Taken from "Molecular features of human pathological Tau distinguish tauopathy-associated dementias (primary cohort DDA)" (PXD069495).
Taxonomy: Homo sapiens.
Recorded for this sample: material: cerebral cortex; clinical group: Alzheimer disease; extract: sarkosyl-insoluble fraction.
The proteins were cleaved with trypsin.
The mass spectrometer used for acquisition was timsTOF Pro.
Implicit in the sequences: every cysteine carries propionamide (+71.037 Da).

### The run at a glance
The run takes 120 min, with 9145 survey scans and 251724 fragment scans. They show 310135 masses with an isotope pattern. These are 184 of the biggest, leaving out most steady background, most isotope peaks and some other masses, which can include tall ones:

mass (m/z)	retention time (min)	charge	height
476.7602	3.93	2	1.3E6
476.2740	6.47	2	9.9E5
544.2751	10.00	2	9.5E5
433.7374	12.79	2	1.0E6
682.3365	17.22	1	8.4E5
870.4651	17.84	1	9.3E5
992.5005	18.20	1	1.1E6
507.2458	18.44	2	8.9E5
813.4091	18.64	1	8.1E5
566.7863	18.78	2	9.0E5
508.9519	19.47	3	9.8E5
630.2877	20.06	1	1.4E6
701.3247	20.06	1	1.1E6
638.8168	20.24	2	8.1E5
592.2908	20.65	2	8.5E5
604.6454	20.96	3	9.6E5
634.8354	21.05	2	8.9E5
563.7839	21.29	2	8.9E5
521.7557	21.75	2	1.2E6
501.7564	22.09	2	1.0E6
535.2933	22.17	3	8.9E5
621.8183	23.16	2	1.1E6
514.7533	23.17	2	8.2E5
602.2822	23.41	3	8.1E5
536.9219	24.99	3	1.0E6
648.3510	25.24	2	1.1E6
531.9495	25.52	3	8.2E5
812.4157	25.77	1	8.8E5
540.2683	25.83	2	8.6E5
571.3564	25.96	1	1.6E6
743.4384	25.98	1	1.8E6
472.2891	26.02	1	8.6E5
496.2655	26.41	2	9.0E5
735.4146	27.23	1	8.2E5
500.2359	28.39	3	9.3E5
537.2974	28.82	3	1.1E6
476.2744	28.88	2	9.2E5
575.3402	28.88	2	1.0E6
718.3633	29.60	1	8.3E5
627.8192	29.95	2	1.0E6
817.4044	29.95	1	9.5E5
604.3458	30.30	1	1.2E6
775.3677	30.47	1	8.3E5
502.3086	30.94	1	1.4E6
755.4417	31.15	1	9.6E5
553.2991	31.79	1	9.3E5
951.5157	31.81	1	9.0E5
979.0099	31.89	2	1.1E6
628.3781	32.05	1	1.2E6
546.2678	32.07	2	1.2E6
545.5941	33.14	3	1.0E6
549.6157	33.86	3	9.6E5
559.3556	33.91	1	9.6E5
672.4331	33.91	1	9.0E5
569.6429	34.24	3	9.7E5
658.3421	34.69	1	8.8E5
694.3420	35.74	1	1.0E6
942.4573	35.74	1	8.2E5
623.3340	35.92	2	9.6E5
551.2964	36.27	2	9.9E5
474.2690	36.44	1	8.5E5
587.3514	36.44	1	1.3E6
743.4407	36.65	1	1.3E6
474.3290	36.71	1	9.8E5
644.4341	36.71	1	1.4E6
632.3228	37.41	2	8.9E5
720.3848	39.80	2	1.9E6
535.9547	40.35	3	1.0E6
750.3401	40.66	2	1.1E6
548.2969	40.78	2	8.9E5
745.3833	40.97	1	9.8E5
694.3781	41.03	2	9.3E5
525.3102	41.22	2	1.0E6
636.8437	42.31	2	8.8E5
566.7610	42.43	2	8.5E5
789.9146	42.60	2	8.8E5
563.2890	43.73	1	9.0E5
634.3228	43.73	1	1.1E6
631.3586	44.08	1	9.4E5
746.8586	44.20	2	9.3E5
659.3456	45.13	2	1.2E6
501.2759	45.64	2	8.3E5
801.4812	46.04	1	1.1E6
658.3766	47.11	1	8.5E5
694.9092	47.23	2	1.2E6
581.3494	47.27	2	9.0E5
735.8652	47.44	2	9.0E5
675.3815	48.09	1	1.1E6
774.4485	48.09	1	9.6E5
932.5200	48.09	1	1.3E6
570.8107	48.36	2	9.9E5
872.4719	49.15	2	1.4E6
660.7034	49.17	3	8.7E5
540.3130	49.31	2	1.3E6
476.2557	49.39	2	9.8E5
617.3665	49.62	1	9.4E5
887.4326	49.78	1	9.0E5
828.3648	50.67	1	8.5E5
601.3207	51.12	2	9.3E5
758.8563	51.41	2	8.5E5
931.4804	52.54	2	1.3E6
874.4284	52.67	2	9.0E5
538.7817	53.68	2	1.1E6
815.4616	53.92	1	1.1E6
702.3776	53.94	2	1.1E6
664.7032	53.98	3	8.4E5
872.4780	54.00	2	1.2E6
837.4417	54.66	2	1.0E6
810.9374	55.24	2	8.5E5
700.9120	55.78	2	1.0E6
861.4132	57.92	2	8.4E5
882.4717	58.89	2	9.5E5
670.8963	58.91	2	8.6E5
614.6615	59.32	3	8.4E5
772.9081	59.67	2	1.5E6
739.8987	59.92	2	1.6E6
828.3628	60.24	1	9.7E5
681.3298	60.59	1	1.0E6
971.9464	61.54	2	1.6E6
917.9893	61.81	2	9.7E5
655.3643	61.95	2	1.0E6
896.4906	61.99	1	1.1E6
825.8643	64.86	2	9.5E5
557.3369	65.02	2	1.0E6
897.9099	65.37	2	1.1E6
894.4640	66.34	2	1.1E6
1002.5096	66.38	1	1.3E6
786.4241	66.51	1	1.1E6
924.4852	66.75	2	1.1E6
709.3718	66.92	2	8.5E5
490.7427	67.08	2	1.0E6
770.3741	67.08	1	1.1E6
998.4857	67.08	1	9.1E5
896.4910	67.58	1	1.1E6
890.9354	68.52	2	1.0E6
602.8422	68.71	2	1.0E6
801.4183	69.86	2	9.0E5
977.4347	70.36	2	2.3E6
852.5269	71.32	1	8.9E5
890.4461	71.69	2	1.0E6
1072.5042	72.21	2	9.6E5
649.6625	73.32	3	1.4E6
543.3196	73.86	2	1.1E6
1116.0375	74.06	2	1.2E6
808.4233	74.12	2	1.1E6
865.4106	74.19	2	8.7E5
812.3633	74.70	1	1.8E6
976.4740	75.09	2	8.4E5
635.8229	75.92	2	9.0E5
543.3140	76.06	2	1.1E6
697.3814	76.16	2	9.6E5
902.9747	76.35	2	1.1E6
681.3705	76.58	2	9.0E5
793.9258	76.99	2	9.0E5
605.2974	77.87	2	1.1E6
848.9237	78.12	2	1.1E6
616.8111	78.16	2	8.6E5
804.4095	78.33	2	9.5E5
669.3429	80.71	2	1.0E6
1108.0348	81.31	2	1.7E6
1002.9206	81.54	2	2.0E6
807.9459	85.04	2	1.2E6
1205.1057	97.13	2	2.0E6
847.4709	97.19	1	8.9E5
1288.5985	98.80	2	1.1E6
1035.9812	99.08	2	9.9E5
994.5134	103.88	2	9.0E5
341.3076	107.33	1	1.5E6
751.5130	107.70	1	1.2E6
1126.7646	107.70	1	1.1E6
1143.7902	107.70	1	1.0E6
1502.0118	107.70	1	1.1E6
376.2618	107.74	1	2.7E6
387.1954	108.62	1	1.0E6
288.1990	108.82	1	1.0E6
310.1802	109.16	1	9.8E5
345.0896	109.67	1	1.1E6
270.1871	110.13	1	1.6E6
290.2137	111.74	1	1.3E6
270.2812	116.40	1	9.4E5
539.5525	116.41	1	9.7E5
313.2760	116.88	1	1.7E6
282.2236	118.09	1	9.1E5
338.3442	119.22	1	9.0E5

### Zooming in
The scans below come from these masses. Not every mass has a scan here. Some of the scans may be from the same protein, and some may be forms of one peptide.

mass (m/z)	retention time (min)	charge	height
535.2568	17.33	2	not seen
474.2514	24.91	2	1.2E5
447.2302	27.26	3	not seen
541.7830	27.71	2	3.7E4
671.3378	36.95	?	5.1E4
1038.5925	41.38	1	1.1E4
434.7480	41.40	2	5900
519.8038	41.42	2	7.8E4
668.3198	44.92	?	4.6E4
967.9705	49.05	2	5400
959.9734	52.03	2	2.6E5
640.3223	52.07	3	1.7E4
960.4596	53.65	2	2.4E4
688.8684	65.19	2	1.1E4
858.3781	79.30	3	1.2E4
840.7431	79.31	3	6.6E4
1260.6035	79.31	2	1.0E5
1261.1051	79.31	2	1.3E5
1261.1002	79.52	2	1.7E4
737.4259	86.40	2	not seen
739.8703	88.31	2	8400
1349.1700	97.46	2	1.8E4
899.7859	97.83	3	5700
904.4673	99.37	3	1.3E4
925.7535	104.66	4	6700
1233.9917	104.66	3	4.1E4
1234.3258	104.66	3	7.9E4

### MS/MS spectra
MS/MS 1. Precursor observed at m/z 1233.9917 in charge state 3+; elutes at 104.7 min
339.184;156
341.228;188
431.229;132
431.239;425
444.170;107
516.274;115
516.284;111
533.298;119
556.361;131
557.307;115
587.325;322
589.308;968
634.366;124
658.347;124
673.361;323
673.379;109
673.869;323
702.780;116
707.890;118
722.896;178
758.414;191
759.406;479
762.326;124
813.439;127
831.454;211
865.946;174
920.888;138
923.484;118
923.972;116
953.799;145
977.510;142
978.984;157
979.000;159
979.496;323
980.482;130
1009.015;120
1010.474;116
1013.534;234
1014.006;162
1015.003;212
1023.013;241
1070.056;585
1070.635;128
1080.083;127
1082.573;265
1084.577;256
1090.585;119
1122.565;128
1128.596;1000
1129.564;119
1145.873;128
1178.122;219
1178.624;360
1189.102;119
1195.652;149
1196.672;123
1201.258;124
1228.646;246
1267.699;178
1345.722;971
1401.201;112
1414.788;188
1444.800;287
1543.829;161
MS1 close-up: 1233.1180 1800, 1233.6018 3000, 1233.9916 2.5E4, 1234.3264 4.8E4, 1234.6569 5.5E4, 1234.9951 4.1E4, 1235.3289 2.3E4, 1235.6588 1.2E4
Top candidate: SLLELGGNNAIIAFEDADLSLVVPSALFAAVGTAGQR
Confidence: good
Protein: Alpha-aminoadipic semialdehyde dehydrogenase (ALDH7A1, P49419)
Ion assignments:
- 431.239: y4
- 589.308: y6
- 673.361: y14++
- 673.869: y14++ isotope
- 722.896: y15++
- 759.406: y8
- 977.510: y10
- 1013.534: y21-NH3++
- 1082.573: b11
- 1090.585: y11
- 1178.624: b12-NH3
- 1195.652: b12
- 1345.722: y14
- 1444.800: y15
- 1543.829: y16

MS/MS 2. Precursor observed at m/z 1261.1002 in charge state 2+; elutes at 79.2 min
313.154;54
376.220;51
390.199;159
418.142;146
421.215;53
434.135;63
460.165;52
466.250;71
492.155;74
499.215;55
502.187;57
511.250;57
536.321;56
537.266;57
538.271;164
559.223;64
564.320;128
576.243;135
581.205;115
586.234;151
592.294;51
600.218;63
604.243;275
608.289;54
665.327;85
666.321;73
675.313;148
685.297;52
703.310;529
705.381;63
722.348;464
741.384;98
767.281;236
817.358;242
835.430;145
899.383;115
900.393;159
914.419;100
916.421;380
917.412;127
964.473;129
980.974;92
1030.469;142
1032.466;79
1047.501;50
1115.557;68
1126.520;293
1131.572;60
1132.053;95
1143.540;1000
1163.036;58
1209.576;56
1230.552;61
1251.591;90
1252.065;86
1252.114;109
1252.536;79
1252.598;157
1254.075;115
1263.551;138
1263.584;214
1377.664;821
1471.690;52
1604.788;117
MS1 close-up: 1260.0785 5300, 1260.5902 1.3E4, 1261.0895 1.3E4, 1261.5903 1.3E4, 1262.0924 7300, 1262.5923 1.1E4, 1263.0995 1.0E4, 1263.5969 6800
Top candidate: GSDCGIVNVNIPTSGAEIGGAFGGEK picked at isotope +1
Confidence: good
Protein: Alpha-aminoadipic semialdehyde dehydrogenase (ALDH7A1, P49419)
Ion assignments:
- 390.199: y4
- 434.135: b4
- 537.266: y5
- 538.271: y5 isotope
- 576.243: a6
- 586.234: b6-H2O
- 604.243: b6
- 665.327: y7
- 675.313: a7
- 685.297: b7-H2O
- 703.310: b7
- 722.348: y8
- 817.358: b8
- 835.430: y9
- 899.383: b9-NH3
- 900.393: b9-NH3 isotope
- 916.421: b9
- 964.473: y10
- 1030.469: b10
- 1115.557: a11
- 1126.520: b11-NH3
- 1143.540: b11
- 1251.591: parent-H2O++
- 1263.584: y14-NH3
- 1377.664: y15
- 1604.788: y17

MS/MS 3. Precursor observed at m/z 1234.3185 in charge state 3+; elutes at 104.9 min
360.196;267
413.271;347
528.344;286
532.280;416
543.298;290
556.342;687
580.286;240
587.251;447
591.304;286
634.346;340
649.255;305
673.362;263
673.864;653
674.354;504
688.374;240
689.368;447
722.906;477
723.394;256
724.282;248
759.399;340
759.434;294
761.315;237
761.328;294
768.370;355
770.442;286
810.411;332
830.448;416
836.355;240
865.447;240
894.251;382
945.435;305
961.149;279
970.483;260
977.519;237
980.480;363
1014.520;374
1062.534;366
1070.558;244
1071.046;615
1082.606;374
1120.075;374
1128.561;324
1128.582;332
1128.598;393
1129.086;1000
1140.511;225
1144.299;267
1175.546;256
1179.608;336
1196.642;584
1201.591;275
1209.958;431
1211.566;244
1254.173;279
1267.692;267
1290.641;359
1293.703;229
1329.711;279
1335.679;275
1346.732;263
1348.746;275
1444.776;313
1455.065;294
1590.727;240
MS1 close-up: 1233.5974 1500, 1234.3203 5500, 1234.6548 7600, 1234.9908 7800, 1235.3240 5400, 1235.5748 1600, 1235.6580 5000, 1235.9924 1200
Top candidate: SLLELGGN[+0.9840]NAIIAFEDADLSLVVPSALFAAVGTAGQR
Confidence: tentative
Other possibilities: SLLELGGNN[+0.9840]AIIAFEDADLSLVVPSALFAAVGTAGQR (speculative)
Protein: Alpha-aminoadipic semialdehyde dehydrogenase (ALDH7A1, P49419)
Ion assignments for the first candidate:
- 360.196: y3
- 532.280: y5
- 556.342: b5
- 673.362: y14++
- 688.374: y7
- 722.906: y15++
- 759.399: y8
- 768.370: b8-NH3
- 830.448: y9
- 970.483: b10
- 977.519: y10
- 1070.558: y22-H2O++
- 1071.046: y22-NH3++
- 1179.608: b12-NH3
- 1196.642: b12
- 1267.692: b13
- 1444.776: y15

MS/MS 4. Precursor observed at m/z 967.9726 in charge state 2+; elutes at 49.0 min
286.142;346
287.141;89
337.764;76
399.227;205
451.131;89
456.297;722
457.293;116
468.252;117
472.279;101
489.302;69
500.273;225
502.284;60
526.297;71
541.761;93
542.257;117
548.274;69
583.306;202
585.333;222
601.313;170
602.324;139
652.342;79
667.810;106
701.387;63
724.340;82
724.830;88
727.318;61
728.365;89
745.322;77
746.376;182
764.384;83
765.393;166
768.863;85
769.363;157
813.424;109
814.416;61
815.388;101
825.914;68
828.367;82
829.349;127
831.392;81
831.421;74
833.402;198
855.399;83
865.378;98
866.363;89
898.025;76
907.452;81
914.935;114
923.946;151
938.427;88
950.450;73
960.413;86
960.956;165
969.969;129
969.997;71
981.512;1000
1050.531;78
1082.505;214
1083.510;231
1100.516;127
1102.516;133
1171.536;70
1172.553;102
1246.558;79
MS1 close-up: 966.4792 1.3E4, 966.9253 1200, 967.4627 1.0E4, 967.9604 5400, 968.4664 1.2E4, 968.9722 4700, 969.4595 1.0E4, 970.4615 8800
Top candidate: GEVITTYCP[+15.9949]ANNEPIAR
Confidence: fair
Protein: Alpha-aminoadipic semialdehyde dehydrogenase (ALDH7A1, P49419), if the peptide is right
Ion assignments:
- 286.142: b3
- 399.227: b4
- 456.297: y4
- 472.279: a5
- 500.273: b5
- 583.306: b6-H2O
- 585.333: y5
- 601.313: b6
- 667.810: y11++
- 746.376: b7-H2O
- 764.384: b7
- 768.863: y13++
- 769.363: y13++ isotope
- 813.424: y7
- 938.427: b8
- 1171.536: y10

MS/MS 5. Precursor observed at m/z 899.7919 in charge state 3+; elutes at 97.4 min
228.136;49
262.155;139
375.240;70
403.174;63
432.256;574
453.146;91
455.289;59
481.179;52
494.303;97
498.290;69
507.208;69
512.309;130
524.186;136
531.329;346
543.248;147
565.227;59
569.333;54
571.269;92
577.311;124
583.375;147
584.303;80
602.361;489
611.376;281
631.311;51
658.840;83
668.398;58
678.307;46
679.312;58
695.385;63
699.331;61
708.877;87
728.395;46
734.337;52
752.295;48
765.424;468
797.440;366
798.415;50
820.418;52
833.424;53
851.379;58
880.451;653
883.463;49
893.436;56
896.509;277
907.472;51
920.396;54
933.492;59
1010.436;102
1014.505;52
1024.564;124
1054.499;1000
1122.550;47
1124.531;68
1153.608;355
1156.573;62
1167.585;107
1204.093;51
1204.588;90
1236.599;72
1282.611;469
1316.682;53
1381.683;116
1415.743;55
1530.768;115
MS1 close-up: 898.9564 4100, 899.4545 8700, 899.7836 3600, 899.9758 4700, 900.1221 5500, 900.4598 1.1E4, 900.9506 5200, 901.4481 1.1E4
Top candidate: ILVEGVGEVQEYVDICDYAVGLSR
Confidence: firm
Protein: Alpha-aminoadipic semialdehyde dehydrogenase (ALDH7A1, P49419)
Ion assignments:
- 228.136: internal VQ
- 262.155: y2
- 375.240: y3
- 432.256: y4
- 453.146: internal CDY
- 455.289: b4
- 494.303: b5-H2O
- 507.208: internal EYVD
- 512.309: b5
- 531.329: y5
- 584.303: y10++
- 602.361: y6
- 611.376: b6
- 668.398: b7
- 765.424: y7
- 797.440: b8
- 880.451: y8
- 896.509: b9
- 1024.564: b10
- 1054.499: y9
- 1153.608: b11
- 1167.585: y10
- 1282.611: y11
- 1316.682: b12
- 1381.683: y12
- 1415.743: b13
- 1530.768: b14

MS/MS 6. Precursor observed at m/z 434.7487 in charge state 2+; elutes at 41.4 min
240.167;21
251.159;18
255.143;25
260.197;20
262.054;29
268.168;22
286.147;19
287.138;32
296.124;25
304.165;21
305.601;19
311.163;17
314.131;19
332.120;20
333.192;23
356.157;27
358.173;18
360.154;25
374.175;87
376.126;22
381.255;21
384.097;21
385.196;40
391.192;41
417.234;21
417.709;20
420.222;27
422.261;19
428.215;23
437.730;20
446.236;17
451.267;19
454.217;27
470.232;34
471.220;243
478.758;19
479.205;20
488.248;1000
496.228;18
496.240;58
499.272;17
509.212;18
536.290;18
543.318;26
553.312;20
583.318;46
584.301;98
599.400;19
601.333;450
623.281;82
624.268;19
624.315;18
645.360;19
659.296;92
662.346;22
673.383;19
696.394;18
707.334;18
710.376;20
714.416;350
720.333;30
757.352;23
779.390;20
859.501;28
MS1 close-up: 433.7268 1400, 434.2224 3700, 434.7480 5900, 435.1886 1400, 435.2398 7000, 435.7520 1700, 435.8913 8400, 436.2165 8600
Top candidate: GPILPSER
Confidence: firm
Protein: Alpha-aminoadipic semialdehyde dehydrogenase (ALDH7A1, P49419)
Ion assignments:
- 240.167: a3
- 268.168: b3
- 286.147: y2-H2O
- 287.138: y2-NH3
- 304.165: y2
- 381.255: b4
- 391.192: y3
- 470.232: y4-H2O
- 471.220: y4-NH3
- 488.248: y4
- 583.318: y5-H2O
- 584.301: y5-NH3
- 601.333: y5
- 696.394: y6-H2O
- 714.416: y6

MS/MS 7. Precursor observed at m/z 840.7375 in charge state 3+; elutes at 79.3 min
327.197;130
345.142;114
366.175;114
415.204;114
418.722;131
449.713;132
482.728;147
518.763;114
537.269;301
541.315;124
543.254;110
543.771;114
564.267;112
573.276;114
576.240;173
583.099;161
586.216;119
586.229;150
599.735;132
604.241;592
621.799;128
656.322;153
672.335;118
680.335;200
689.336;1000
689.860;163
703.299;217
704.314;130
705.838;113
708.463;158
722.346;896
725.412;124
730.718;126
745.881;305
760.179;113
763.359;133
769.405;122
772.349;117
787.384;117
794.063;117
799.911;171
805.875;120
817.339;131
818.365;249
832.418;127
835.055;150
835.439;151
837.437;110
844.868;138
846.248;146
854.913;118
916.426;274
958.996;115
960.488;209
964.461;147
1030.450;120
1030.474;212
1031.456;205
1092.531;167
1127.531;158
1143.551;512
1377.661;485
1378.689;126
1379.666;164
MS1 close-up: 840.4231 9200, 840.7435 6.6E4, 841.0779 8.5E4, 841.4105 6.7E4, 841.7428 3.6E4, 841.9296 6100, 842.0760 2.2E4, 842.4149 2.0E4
Top candidate: GSDCGIVNVNIPTSGAEIGGAFGGEK
Confidence: good
Protein: Alpha-aminoadipic semialdehyde dehydrogenase (ALDH7A1, P49419)
Ion assignments:
- 345.142: internal SGAE
- 537.269: y5
- 586.229: b6-H2O
- 604.241: b6
- 680.335: y15-H2O++
- 689.336: y15++
- 703.299: b7
- 722.346: y8
- 745.881: y16++
- 817.339: b8
- 835.055: parent-NH3+++
- 835.439: y9
- 916.426: b9
- 958.996: y20++
- 964.461: y10
- 1030.474: b10
- 1092.531: y12
- 1143.551: b11
- 1377.661: y15

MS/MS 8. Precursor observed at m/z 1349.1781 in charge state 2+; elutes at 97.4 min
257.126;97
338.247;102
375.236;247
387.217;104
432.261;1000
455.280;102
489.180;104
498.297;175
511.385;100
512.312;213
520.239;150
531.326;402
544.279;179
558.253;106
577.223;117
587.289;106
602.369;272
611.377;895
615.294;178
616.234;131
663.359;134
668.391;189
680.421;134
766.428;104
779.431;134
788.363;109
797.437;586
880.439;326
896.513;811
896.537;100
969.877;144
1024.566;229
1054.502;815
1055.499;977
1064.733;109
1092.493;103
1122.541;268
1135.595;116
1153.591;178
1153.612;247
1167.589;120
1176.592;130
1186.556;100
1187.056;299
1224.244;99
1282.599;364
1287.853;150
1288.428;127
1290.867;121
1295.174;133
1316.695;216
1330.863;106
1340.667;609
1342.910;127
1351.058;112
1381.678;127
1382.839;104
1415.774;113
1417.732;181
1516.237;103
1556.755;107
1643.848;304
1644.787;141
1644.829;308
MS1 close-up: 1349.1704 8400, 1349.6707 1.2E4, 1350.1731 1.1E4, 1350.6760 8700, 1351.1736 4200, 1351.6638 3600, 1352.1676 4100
The same neutral mass as scan 5, at another charge and at about the same time. The peaks in common include scan 5's y4, y5, y6, y8, y9, y10, y11 and y12.
Top candidate: ILVEGVGEVQEYVDICDYAVGLSR
Confidence: firm
Protein: Alpha-aminoadipic semialdehyde dehydrogenase (ALDH7A1, P49419)
Ion assignments:
- 375.236: y3
- 432.261: y4
- 455.280: b4
- 512.312: b5
- 520.239: internal VQEY
- 531.326: y5
- 602.369: y6
- 611.377: b6
- 668.391: b7
- 779.431: b8-H2O
- 797.437: b8
- 880.439: y8
- 896.513: b9
- 1024.566: b10
- 1054.502: y9
- 1055.499: y9 isotope
- 1135.595: b11-H2O
- 1153.612: b11
- 1167.589: y10
- 1186.556: y21++
- 1282.599: y11
- 1316.695: b12
- 1340.667: parent-NH3++
- 1381.678: y12
- 1643.848: b15

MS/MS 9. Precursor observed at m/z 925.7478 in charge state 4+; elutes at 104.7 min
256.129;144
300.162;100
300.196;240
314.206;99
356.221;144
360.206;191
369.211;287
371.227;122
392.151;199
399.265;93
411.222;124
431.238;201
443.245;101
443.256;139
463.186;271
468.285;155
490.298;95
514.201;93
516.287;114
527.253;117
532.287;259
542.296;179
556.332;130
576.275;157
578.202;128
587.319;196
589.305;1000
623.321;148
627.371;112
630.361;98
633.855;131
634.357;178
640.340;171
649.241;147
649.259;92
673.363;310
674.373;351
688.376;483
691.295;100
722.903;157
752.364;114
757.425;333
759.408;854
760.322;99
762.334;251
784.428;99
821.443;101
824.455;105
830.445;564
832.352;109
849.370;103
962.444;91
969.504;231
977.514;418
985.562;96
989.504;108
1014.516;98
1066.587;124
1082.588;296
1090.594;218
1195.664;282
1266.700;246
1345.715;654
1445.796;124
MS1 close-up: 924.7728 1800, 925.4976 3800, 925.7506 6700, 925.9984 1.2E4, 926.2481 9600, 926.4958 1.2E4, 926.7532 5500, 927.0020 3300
Same neutral mass as scan 1, in a different charge state and at about the same time. Recurring here: that scan's y4, y6, y8, y10, y11, y14, y14++ and y15++.
Top candidate: SLLELGGNNAIIAFEDADLSLVVPSALFAAVGTAGQR
Confidence: firm
Protein: Alpha-aminoadipic semialdehyde dehydrogenase (ALDH7A1, P49419)
Ion assignments:
- 256.129: internal PSA
- 314.206: b3
- 360.206: y3
- 369.211: internal PSAL
- 431.238: y4
- 443.245: b4
- 532.287: y5
- 556.332: b5
- 587.319: internal PSALFA
- 589.305: y6
- 673.363: y14++
- 688.376: y7
- 722.903: y15++
- 759.408: y8
- 784.428: b8
- 830.445: y9
- 969.504: b10
- 977.514: y10
- 1082.588: b11
- 1090.594: y11
- 1195.664: b12
- 1266.700: b13
- 1345.715: y14

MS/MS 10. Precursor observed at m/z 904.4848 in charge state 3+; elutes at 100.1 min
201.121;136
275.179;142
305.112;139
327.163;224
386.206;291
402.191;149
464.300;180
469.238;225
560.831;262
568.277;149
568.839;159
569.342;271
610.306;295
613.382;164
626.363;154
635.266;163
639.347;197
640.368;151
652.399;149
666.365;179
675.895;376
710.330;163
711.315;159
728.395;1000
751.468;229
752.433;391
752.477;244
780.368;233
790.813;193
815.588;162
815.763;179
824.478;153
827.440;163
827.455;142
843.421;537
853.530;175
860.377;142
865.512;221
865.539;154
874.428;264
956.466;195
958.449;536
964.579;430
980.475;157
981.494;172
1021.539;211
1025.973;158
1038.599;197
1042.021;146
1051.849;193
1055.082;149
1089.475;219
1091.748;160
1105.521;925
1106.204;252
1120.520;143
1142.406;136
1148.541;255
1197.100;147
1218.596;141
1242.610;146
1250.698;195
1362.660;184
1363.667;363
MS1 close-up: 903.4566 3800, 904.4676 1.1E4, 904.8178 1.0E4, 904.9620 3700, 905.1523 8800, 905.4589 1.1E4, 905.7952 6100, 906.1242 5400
Top candidate: AAAPGTAVLLVTANVGSLFDDPENLQK
Confidence: good
Protein: Inositol polyphosphate-5-phosphatase A (INPP5A, Q14642)
Ion assignments:
- 386.206: internal VTAN
- 469.238: b6
- 639.347: b8
- 728.395: y6
- 752.433: b9
- 843.421: y7
- 865.512: b10
- 874.428: y16++
- 958.449: y8
- 964.579: b11
- 1105.521: y9
- 1218.596: y10
- 1250.698: b14
- 1362.660: y12

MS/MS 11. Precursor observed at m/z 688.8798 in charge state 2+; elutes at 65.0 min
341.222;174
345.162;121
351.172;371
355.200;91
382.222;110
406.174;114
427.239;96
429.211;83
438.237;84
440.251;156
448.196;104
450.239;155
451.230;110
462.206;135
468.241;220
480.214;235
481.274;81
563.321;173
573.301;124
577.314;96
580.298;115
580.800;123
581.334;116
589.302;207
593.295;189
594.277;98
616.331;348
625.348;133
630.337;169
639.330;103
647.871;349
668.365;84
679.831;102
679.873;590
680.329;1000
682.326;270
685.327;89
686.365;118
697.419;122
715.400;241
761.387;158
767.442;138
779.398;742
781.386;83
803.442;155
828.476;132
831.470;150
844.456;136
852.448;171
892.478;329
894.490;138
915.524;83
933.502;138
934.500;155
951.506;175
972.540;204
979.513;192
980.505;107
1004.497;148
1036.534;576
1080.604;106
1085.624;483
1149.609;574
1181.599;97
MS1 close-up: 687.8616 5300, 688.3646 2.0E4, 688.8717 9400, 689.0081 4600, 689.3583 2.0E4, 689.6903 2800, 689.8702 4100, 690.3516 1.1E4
Top candidate: QVLGSLVSLEM[+15.9949]GK
Confidence: firm
Protein: Alpha-aminoadipic semialdehyde dehydrogenase (ALDH7A1, P49419)
Ion assignments:
- 341.222: b3
- 351.172: y3
- 438.237: y8-NH3++
- 462.206: y4-H2O
- 468.241: b5-NH3
- 480.214: y4
- 581.334: b6-NH3
- 593.295: y5
- 616.331: y12-NH3++
- 679.873: parent-H2O++
- 680.329: y6
- 697.419: b7
- 715.400: y7-CH4SO
- 761.387: y7-H2O
- 767.442: b8-NH3
- 779.398: y7
- 892.478: y8
- 972.540: y10-CH4SO
- 979.513: y9
- 1036.534: y10
- 1085.624: y11-CH4SO
- 1149.609: y11

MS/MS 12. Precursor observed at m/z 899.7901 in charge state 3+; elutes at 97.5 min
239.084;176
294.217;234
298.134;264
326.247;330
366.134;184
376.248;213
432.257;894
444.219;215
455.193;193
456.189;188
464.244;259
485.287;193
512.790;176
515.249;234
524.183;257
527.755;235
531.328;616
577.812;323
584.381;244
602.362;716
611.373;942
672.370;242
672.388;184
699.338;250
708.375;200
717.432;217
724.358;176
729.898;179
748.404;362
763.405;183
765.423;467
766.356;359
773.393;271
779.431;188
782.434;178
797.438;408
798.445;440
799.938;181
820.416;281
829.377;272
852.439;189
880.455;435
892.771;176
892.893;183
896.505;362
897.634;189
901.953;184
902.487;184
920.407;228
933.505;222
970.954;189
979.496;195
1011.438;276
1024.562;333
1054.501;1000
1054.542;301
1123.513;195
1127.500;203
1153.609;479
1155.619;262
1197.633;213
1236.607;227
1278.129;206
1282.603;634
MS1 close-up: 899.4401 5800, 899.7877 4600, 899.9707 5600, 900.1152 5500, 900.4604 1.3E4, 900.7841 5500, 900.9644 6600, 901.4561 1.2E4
Same precursor as scan 5 and at about the same time. Shared peaks include scan 5's b11, y4, y5, y6, y7, y8, y9 and y11.
Top candidate: ILVEGVGEVQEYVDICDYAVGLSR
Confidence: firm
Protein: Alpha-aminoadipic semialdehyde dehydrogenase (ALDH7A1, P49419)
Ion assignments:
- 326.247: b3
- 432.257: y4
- 524.183: internal CDYA
- 527.755: y9++
- 531.328: y5
- 602.362: y6
- 611.373: b6
- 748.404: y7-NH3
- 765.423: y7
- 779.431: b8-H2O
- 797.438: b8
- 880.455: y8
- 896.505: b9
- 1024.562: b10
- 1054.501: y9
- 1153.609: b11
- 1282.603: y11

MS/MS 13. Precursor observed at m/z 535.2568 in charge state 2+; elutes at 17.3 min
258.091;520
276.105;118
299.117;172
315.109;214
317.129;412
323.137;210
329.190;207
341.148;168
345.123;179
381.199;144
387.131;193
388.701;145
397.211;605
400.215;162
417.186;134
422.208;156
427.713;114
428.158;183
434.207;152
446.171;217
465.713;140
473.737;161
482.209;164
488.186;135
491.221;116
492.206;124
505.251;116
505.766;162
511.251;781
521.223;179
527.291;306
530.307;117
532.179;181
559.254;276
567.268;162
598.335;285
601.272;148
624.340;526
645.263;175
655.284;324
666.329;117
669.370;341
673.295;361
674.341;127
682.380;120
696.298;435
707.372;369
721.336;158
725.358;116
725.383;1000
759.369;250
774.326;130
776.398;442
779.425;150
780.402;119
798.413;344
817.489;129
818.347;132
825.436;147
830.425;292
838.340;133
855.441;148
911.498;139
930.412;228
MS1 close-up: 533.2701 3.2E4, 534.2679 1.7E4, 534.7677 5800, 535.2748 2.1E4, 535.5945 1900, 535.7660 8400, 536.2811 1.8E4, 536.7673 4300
Top candidate: STCT[-18.0106]INYSK
Confidence: tentative
Other possibilities: ST[-18.0106]CTINYSK (speculative); S[-18.0106]TCTINYSK (speculative)
Protein: Alpha-aminoadipic semialdehyde dehydrogenase (ALDH7A1, P49419)
Ion assignments for the first candidate:
- 345.123: b3-H2O
- 397.211: y3
- 428.158: b4-H2O
- 446.171: b4
- 511.251: y4
- 559.254: b5
- 624.340: y5
- 655.284: b6-H2O
- 673.295: b6
- 707.372: y6
- 818.347: b7-H2O

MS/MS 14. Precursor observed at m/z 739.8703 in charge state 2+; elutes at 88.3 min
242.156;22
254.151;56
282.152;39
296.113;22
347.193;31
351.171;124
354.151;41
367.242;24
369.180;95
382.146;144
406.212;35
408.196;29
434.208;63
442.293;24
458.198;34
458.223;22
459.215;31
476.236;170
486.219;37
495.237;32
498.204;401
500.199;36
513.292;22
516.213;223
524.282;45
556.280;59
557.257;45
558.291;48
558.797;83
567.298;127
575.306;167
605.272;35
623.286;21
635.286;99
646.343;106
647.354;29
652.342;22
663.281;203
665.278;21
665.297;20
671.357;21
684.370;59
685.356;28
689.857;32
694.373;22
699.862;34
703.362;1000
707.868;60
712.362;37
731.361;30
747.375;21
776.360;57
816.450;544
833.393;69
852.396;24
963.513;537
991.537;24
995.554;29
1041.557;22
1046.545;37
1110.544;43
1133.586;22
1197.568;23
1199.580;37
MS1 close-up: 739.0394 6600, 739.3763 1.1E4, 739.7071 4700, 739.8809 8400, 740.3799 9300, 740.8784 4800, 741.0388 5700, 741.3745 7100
Top candidate: [-17.0265]-QAVSM[+15.9949]FLGAVEEAK
Confidence: firm
Protein: Alpha-aminoadipic semialdehyde dehydrogenase (ALDH7A1, P49419)
Ion assignments:
- 254.151: a3
- 347.193: y3
- 351.171: b4-H2O
- 369.180: b4
- 382.146: internal SM[+15.9949]F
- 408.196: internal M[+15.9949]FL
- 458.223: y4-H2O
- 459.215: y4-NH3
- 476.236: y4
- 498.204: b5-H2O
- 516.213: b5
- 575.306: y5
- 635.286: a6
- 646.343: y6
- 663.281: b6
- 685.356: y7-H2O
- 703.362: y7
- 707.868: parent-CH4SO++
- 731.361: parent-NH3++
- 776.360: b7
- 816.450: y8
- 833.393: b8
- 963.513: y9
- 1110.544: y10
- 1133.586: y11-CH4SO
- 1197.568: y11

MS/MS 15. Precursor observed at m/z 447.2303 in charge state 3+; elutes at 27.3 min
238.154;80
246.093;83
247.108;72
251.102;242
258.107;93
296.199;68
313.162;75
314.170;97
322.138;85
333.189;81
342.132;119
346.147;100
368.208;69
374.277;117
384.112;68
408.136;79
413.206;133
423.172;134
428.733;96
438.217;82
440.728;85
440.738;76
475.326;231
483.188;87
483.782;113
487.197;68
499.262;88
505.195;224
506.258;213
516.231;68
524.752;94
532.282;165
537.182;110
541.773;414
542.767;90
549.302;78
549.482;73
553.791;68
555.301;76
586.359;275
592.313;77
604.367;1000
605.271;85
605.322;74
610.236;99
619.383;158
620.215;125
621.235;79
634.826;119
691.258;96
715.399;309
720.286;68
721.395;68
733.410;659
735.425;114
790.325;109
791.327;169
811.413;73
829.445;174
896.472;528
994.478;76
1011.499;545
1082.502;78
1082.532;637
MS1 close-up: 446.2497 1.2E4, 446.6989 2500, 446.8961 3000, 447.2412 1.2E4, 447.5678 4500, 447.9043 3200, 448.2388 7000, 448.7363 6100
Top candidate: ASVADYEETVKK
Confidence: firm
Protein: Alpha-aminoadipic semialdehyde dehydrogenase (ALDH7A1, P49419)
Ion assignments:
- 374.277: y3
- 475.326: y4
- 506.258: y8++
- 537.182: internal DYEE
- 541.773: y9++
- 586.359: y5-H2O
- 604.367: y5
- 634.826: y11++
- 715.399: y6-H2O
- 733.410: y6
- 896.472: y7
- 994.478: y8-NH3
- 1011.499: y8
- 1082.532: y9

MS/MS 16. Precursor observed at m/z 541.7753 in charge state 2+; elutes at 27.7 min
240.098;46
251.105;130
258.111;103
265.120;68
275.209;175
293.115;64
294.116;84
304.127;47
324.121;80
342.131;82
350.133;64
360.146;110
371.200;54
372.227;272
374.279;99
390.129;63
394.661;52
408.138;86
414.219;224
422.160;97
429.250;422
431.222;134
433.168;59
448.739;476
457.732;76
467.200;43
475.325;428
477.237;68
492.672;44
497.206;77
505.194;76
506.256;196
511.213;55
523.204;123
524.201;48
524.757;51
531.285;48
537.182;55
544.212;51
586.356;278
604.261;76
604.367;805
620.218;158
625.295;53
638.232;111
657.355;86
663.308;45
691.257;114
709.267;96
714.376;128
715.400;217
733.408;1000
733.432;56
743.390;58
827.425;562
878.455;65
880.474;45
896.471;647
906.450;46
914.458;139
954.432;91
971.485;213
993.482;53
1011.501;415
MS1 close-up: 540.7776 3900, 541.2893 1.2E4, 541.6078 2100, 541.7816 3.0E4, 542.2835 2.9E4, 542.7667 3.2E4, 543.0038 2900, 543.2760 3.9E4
Compared with scan 15, this peptide measures about 257.13 Da lighter. The peaks in common include that scan's y3, y4, y5, y6, y7, y8 and y8++.
Top candidate: ADYEETVKK
Confidence: firm
Protein: Alpha-aminoadipic semialdehyde dehydrogenase (ALDH7A1, P49419)
Ion assignments:
- 265.120: internal YE-CO
- 275.209: y2
- 293.115: internal YE
- 350.133: b3
- 374.279: y3
- 390.129: internal DYE-H2O
- 408.138: internal DYE
- 448.739: y7++
- 475.325: y4
- 506.256: y8++
- 523.204: internal YEET
- 537.182: internal DYEE
- 586.356: y5-H2O
- 604.367: y5
- 691.257: b6-H2O
- 709.267: b6
- 715.400: y6-H2O
- 733.408: y6
- 878.455: y7-H2O
- 896.471: y7
- 993.482: y8-H2O
- 1011.501: y8

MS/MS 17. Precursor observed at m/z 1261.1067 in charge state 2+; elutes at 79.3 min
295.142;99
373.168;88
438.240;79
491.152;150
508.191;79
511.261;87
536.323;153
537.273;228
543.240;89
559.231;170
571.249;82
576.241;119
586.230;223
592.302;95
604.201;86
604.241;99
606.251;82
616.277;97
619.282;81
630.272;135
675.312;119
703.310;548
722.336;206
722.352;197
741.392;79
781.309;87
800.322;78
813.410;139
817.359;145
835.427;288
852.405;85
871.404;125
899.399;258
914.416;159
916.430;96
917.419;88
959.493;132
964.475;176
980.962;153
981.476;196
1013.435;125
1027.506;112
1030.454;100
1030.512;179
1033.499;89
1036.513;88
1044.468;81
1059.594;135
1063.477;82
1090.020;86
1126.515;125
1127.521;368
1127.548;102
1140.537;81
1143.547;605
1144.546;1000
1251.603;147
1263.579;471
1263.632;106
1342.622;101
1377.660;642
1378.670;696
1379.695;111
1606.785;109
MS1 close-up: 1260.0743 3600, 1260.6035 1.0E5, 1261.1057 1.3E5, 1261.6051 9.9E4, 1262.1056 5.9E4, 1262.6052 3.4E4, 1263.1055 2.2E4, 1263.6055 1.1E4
Top candidate: GSDCGIVNVNIPTSGAEIGGAFGGEK picked at isotope +1
Confidence: fair
Protein: Alpha-aminoadipic semialdehyde dehydrogenase (ALDH7A1, P49419), if the peptide is right
Ion assignments:
- 373.168: y4-NH3
- 491.152: b5
- 537.273: y5
- 543.240: internal PTSGAE
- 586.230: b6-H2O
- 604.241: b6
- 675.312: a7
- 703.310: b7
- 722.352: y8
- 800.322: b8-NH3
- 817.359: b8
- 835.427: y9
- 899.399: b9-NH3
- 916.430: b9
- 964.475: y10
- 1013.435: b10-NH3
- 1030.454: b10
- 1126.515: b11-NH3
- 1127.521: b11-NH3 isotope
- 1143.547: b11
- 1144.546: b11 isotope
- 1251.603: parent-H2O++
- 1263.579: y14-NH3
- 1377.660: y15
- 1378.670: y15 isotope

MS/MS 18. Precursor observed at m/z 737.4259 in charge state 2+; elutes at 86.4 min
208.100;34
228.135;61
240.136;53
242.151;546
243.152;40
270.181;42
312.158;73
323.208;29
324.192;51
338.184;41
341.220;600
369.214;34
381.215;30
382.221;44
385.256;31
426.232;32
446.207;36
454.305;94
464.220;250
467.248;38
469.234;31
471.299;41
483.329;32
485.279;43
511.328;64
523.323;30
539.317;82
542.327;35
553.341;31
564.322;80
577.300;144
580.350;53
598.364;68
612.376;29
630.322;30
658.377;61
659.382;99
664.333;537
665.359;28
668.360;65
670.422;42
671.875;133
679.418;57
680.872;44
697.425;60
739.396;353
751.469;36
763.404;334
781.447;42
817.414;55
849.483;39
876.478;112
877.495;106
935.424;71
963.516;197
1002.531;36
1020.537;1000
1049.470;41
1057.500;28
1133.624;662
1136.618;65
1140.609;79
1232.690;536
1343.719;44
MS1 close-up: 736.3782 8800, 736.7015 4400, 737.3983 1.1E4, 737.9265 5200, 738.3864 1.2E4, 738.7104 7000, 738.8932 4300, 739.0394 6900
Compared with scan 11, this peptide measures about 97.09 Da heavier. Shifted by that mass: scan 11's y4 to 577.300 (y5 here), y7 to 876.478 (y8 here), y10 to 1133.624 (y11 here).
Top candidate: IQVLGSLVSLEMGK
Confidence: firm
Protein: Alpha-aminoadipic semialdehyde dehydrogenase (ALDH7A1, P49419)
Ion assignments:
- 228.135: internal QV
- 242.151: b2
- 270.181: internal VLG
- 323.208: b3-H2O
- 324.192: b3-NH3
- 341.220: b3
- 446.207: y4-H2O
- 454.305: b4
- 464.220: y4
- 483.329: a5
- 511.328: b5
- 577.300: y5
- 580.350: b6-H2O
- 598.364: b6
- 664.333: y6
- 671.875: y13-H2O++
- 680.872: y13++
- 763.404: y7
- 876.478: y8
- 963.516: y9
- 1002.531: y10-H2O
- 1020.537: y10
- 1133.624: y11
- 1232.690: y12
- 1343.719: y13-NH3

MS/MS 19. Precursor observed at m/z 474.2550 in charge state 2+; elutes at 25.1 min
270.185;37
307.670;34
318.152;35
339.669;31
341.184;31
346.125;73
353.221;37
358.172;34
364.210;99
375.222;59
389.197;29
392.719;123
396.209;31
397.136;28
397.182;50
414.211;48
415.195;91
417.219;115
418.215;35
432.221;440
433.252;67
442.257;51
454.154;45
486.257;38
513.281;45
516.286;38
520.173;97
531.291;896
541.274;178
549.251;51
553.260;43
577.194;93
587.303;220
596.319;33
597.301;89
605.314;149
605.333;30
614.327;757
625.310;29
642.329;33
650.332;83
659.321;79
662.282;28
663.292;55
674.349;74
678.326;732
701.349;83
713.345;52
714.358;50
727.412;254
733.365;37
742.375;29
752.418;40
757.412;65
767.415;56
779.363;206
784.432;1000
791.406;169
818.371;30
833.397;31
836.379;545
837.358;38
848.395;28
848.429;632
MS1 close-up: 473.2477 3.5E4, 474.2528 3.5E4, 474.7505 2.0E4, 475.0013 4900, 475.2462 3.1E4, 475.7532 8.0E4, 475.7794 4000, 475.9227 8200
Top candidate: VGLM[+15.9949]VQER
Confidence: firm
Protein: Alpha-aminoadipic semialdehyde dehydrogenase (ALDH7A1, P49419)
Ion assignments:
- 270.185: b3
- 307.670: y5-CH4SO++
- 318.152: internal GLM[+15.9949]
- 339.669: y5++
- 353.221: b4-CH4SO
- 364.210: y6-CH4SO++
- 396.209: y6++
- 414.211: y3-H2O
- 415.195: y3-NH3
- 417.219: b4
- 432.221: y3
- 442.257: parent-CH4SO++
- 513.281: y4-H2O
- 516.286: b5
- 531.291: y4
- 614.327: y5-CH4SO
- 678.326: y5
- 727.412: y6-CH4SO
- 784.432: y7-CH4SO
- 791.406: y6
- 848.429: y7

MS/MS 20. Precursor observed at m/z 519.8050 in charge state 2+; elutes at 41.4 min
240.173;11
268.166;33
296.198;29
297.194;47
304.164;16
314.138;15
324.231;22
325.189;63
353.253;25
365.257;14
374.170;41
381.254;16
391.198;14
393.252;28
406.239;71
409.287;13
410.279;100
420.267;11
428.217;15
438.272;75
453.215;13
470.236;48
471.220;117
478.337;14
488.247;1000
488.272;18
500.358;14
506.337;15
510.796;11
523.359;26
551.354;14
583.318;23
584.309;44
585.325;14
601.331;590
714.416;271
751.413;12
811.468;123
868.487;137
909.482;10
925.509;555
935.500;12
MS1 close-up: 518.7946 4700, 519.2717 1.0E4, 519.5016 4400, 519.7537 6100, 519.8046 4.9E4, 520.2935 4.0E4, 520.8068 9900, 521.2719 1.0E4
Relative to scan 6, the neutral mass is about 170.11 Da heavier. The two peak together, so the shorter may have broken off the longer in the ion source. The peaks in common include that scan's y2, y3, y4, y5 and y6. Moved by the same mass: that scan's b3 to 438.272 (b5 here).
Top candidate: IGGPILPSER
Confidence: firm
Protein: Alpha-aminoadipic semialdehyde dehydrogenase (ALDH7A1, P49419)
Ion assignments:
- 268.166: internal GPI
- 297.194: a4
- 304.164: y2
- 314.138: internal PSE
- 324.231: internal PIL
- 325.189: b4
- 374.170: y3-NH3
- 381.254: internal GPIL
- 391.198: y3
- 406.239: y7++
- 410.279: a5
- 420.267: b5-H2O
- 438.272: b5
- 470.236: y4-H2O
- 471.220: y4-NH3
- 488.247: y4
- 510.796: parent-H2O++
- 523.359: a6
- 551.354: b6
- 583.318: y5-H2O
- 584.309: y5-NH3
- 601.331: y5
- 714.416: y6
- 811.468: y7
- 868.487: y8
- 925.509: y9

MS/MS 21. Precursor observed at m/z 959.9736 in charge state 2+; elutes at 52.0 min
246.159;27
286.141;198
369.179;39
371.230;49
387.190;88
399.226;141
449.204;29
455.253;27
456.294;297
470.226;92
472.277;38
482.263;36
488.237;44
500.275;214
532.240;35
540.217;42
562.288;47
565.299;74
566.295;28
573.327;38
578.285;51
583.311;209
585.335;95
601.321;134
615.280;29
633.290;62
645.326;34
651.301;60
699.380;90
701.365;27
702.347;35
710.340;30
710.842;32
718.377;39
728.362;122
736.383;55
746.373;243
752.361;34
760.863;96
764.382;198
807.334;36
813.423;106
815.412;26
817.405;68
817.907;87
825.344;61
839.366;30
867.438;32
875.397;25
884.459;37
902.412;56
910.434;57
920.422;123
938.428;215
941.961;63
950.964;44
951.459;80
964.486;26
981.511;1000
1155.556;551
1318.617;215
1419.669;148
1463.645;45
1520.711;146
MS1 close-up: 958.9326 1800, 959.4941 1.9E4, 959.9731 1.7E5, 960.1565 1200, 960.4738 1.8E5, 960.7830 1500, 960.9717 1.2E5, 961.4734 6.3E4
Top candidate: GEVITTYCPANNEPIAR
Confidence: firm
Protein: Alpha-aminoadipic semialdehyde dehydrogenase (ALDH7A1, P49419)
Ion assignments:
- 246.159: y2
- 286.141: b3
- 371.230: a4
- 399.226: b4
- 456.294: y4
- 472.277: a5
- 482.263: b5-H2O
- 500.275: b5
- 540.217: internal TTYC
- 573.327: a6
- 578.285: y10++
- 583.311: b6-H2O
- 585.335: y5
- 601.321: b6
- 651.301: y11-NH3++
- 699.380: y6
- 710.340: y12++
- 710.842: y12++ isotope
- 746.373: b7-H2O
- 760.863: y13++
- 764.382: b7
- 813.423: y7
- 817.405: y14++
- 817.907: y14++ isotope
- 867.438: y8-NH3
- 884.459: y8
- 910.434: a8
- 920.422: b8-H2O
- 938.428: b8
- 950.964: parent-H2O++
- 951.459: parent-NH3++
- 964.486: y9-NH3
- 981.511: y9
- 1155.556: y10
- 1318.617: y11
- 1419.669: y12
- 1463.645: b13
- 1520.711: y13

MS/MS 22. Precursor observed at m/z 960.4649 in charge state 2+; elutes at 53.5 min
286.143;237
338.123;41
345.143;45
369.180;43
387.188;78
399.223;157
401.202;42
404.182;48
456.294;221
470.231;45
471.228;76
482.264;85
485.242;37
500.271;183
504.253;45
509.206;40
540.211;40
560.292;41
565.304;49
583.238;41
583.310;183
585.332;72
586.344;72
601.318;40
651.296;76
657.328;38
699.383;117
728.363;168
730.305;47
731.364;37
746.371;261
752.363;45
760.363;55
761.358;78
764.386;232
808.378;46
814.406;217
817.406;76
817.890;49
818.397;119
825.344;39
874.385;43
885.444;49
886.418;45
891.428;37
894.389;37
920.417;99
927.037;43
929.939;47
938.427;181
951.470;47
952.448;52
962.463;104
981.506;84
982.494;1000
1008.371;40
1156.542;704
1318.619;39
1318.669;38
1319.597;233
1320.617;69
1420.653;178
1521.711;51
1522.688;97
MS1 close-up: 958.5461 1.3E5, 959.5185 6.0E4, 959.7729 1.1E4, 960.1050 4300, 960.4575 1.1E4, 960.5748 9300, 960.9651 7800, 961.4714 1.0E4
Compared with scan 21, this peptide measures about 0.98 Da heavier. The peaks in common include scan 21's b4, b5, b6, b7, b8, y4, y5 and y6. Shifted by that mass: that scan's y7 to 814.406, y8 to 885.444, y9 to 982.494, y10 to 1156.542, y11 to 1319.597.
Top candidate: GEVITTYCPAN[+0.9840]NEPIAR
Confidence: good
Other possibilities: GEVITTYCPANN[+0.9840]EPIAR (speculative)
Protein: Alpha-aminoadipic semialdehyde dehydrogenase (ALDH7A1, P49419)
Ion assignments for the first candidate:
- 286.143: b3
- 399.223: b4
- 456.294: y4
- 482.264: b5-H2O
- 500.271: b5
- 540.211: internal TTYC
- 583.310: b6-H2O
- 585.332: y5
- 601.318: b6
- 651.296: y11-H2O++
- 699.383: y6
- 746.371: b7-H2O
- 752.363: y13-H2O++
- 761.358: y13++
- 764.386: b7
- 814.406: y7
- 817.890: y14++
- 885.444: y8
- 920.417: b8-H2O
- 938.427: b8
- 951.470: parent-H2O++
- 982.494: y9
- 1156.542: y10
- 1319.597: y11
- 1420.653: y12
- 1521.711: y13

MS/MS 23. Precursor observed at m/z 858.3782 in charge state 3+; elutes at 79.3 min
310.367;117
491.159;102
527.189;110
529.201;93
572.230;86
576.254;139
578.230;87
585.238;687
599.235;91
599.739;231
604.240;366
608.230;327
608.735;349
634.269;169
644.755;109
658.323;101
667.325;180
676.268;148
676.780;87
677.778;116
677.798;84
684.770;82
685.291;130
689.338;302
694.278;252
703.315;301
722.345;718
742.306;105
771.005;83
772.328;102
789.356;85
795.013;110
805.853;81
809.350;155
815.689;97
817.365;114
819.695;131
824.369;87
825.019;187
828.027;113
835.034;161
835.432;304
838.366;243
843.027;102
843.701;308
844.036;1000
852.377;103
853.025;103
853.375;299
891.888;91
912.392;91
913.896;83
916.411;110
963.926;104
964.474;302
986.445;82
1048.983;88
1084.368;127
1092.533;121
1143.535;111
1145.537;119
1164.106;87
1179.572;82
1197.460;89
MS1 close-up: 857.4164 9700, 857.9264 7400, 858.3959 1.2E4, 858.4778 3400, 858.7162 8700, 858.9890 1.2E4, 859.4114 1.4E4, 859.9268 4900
Top candidate: no peptide assigned

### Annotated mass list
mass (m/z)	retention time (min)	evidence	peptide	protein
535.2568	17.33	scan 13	STCT[-18.0106]INYSK (site uncertain)	ALDH7A1
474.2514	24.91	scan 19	VGLM[+15.9949]VQER	ALDH7A1
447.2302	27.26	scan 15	ASVADYEETVKK	ALDH7A1
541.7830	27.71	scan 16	ADYEETVKK	ALDH7A1
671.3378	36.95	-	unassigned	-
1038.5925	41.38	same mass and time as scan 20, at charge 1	IGGPILPSER	ALDH7A1
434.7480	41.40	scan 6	GPILPSER	ALDH7A1
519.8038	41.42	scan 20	IGGPILPSER	ALDH7A1
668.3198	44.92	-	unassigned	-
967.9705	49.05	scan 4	GEVITTYCP[+15.9949]ANNEPIAR (uncertain)	ALDH7A1, if the peptide is right
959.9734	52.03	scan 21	GEVITTYCPANNEPIAR	ALDH7A1
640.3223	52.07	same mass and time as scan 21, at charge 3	GEVITTYCPANNEPIAR	ALDH7A1
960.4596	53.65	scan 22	GEVITTYCPAN[+0.9840]NEPIAR (site uncertain)	ALDH7A1
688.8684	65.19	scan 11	QVLGSLVSLEM[+15.9949]GK	ALDH7A1
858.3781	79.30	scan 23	unassigned	-
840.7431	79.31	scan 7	GSDCGIVNVNIPTSGAEIGGAFGGEK	ALDH7A1
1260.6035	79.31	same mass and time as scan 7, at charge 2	GSDCGIVNVNIPTSGAEIGGAFGGEK	ALDH7A1
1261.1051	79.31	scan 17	GSDCGIVNVNIPTSGAEIGGAFGGEK picked at isotope +1 (uncertain)	ALDH7A1, if the peptide is right
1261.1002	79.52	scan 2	GSDCGIVNVNIPTSGAEIGGAFGGEK picked at isotope +1	ALDH7A1
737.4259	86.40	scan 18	IQVLGSLVSLEMGK	ALDH7A1
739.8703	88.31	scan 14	[-17.0265]-QAVSM[+15.9949]FLGAVEEAK	ALDH7A1
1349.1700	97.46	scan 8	ILVEGVGEVQEYVDICDYAVGLSR	ALDH7A1
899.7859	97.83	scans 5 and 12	ILVEGVGEVQEYVDICDYAVGLSR	ALDH7A1
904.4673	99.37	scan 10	AAAPGTAVLLVTANVGSLFDDPENLQK	INPP5A
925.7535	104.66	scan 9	SLLELGGNNAIIAFEDADLSLVVPSALFAAVGTAGQR	ALDH7A1
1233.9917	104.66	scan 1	SLLELGGNNAIIAFEDADLSLVVPSALFAAVGTAGQR	ALDH7A1
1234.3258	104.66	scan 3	SLLELGGN[+0.9840]NAIIAFEDADLSLVVPSALFAAVGTAGQR (site uncertain)	ALDH7A1

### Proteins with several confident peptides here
- Scans 1, 2, 3, 5, 6, 7, 8, 9, 11, 12, 13, 14, 15, 16, 18, 19, 20, 21 and 22: 13 peptides of Alpha-aminoadipic semialdehyde dehydrogenase (ALDH7A1, P49419). These scans cover residues 63-79, 83-94, 125-162, 164-173, 282-289, 293-329, 376-389, 475-500 and 520-528 of its 539 residues. Scans 4 and 17 may belong here too.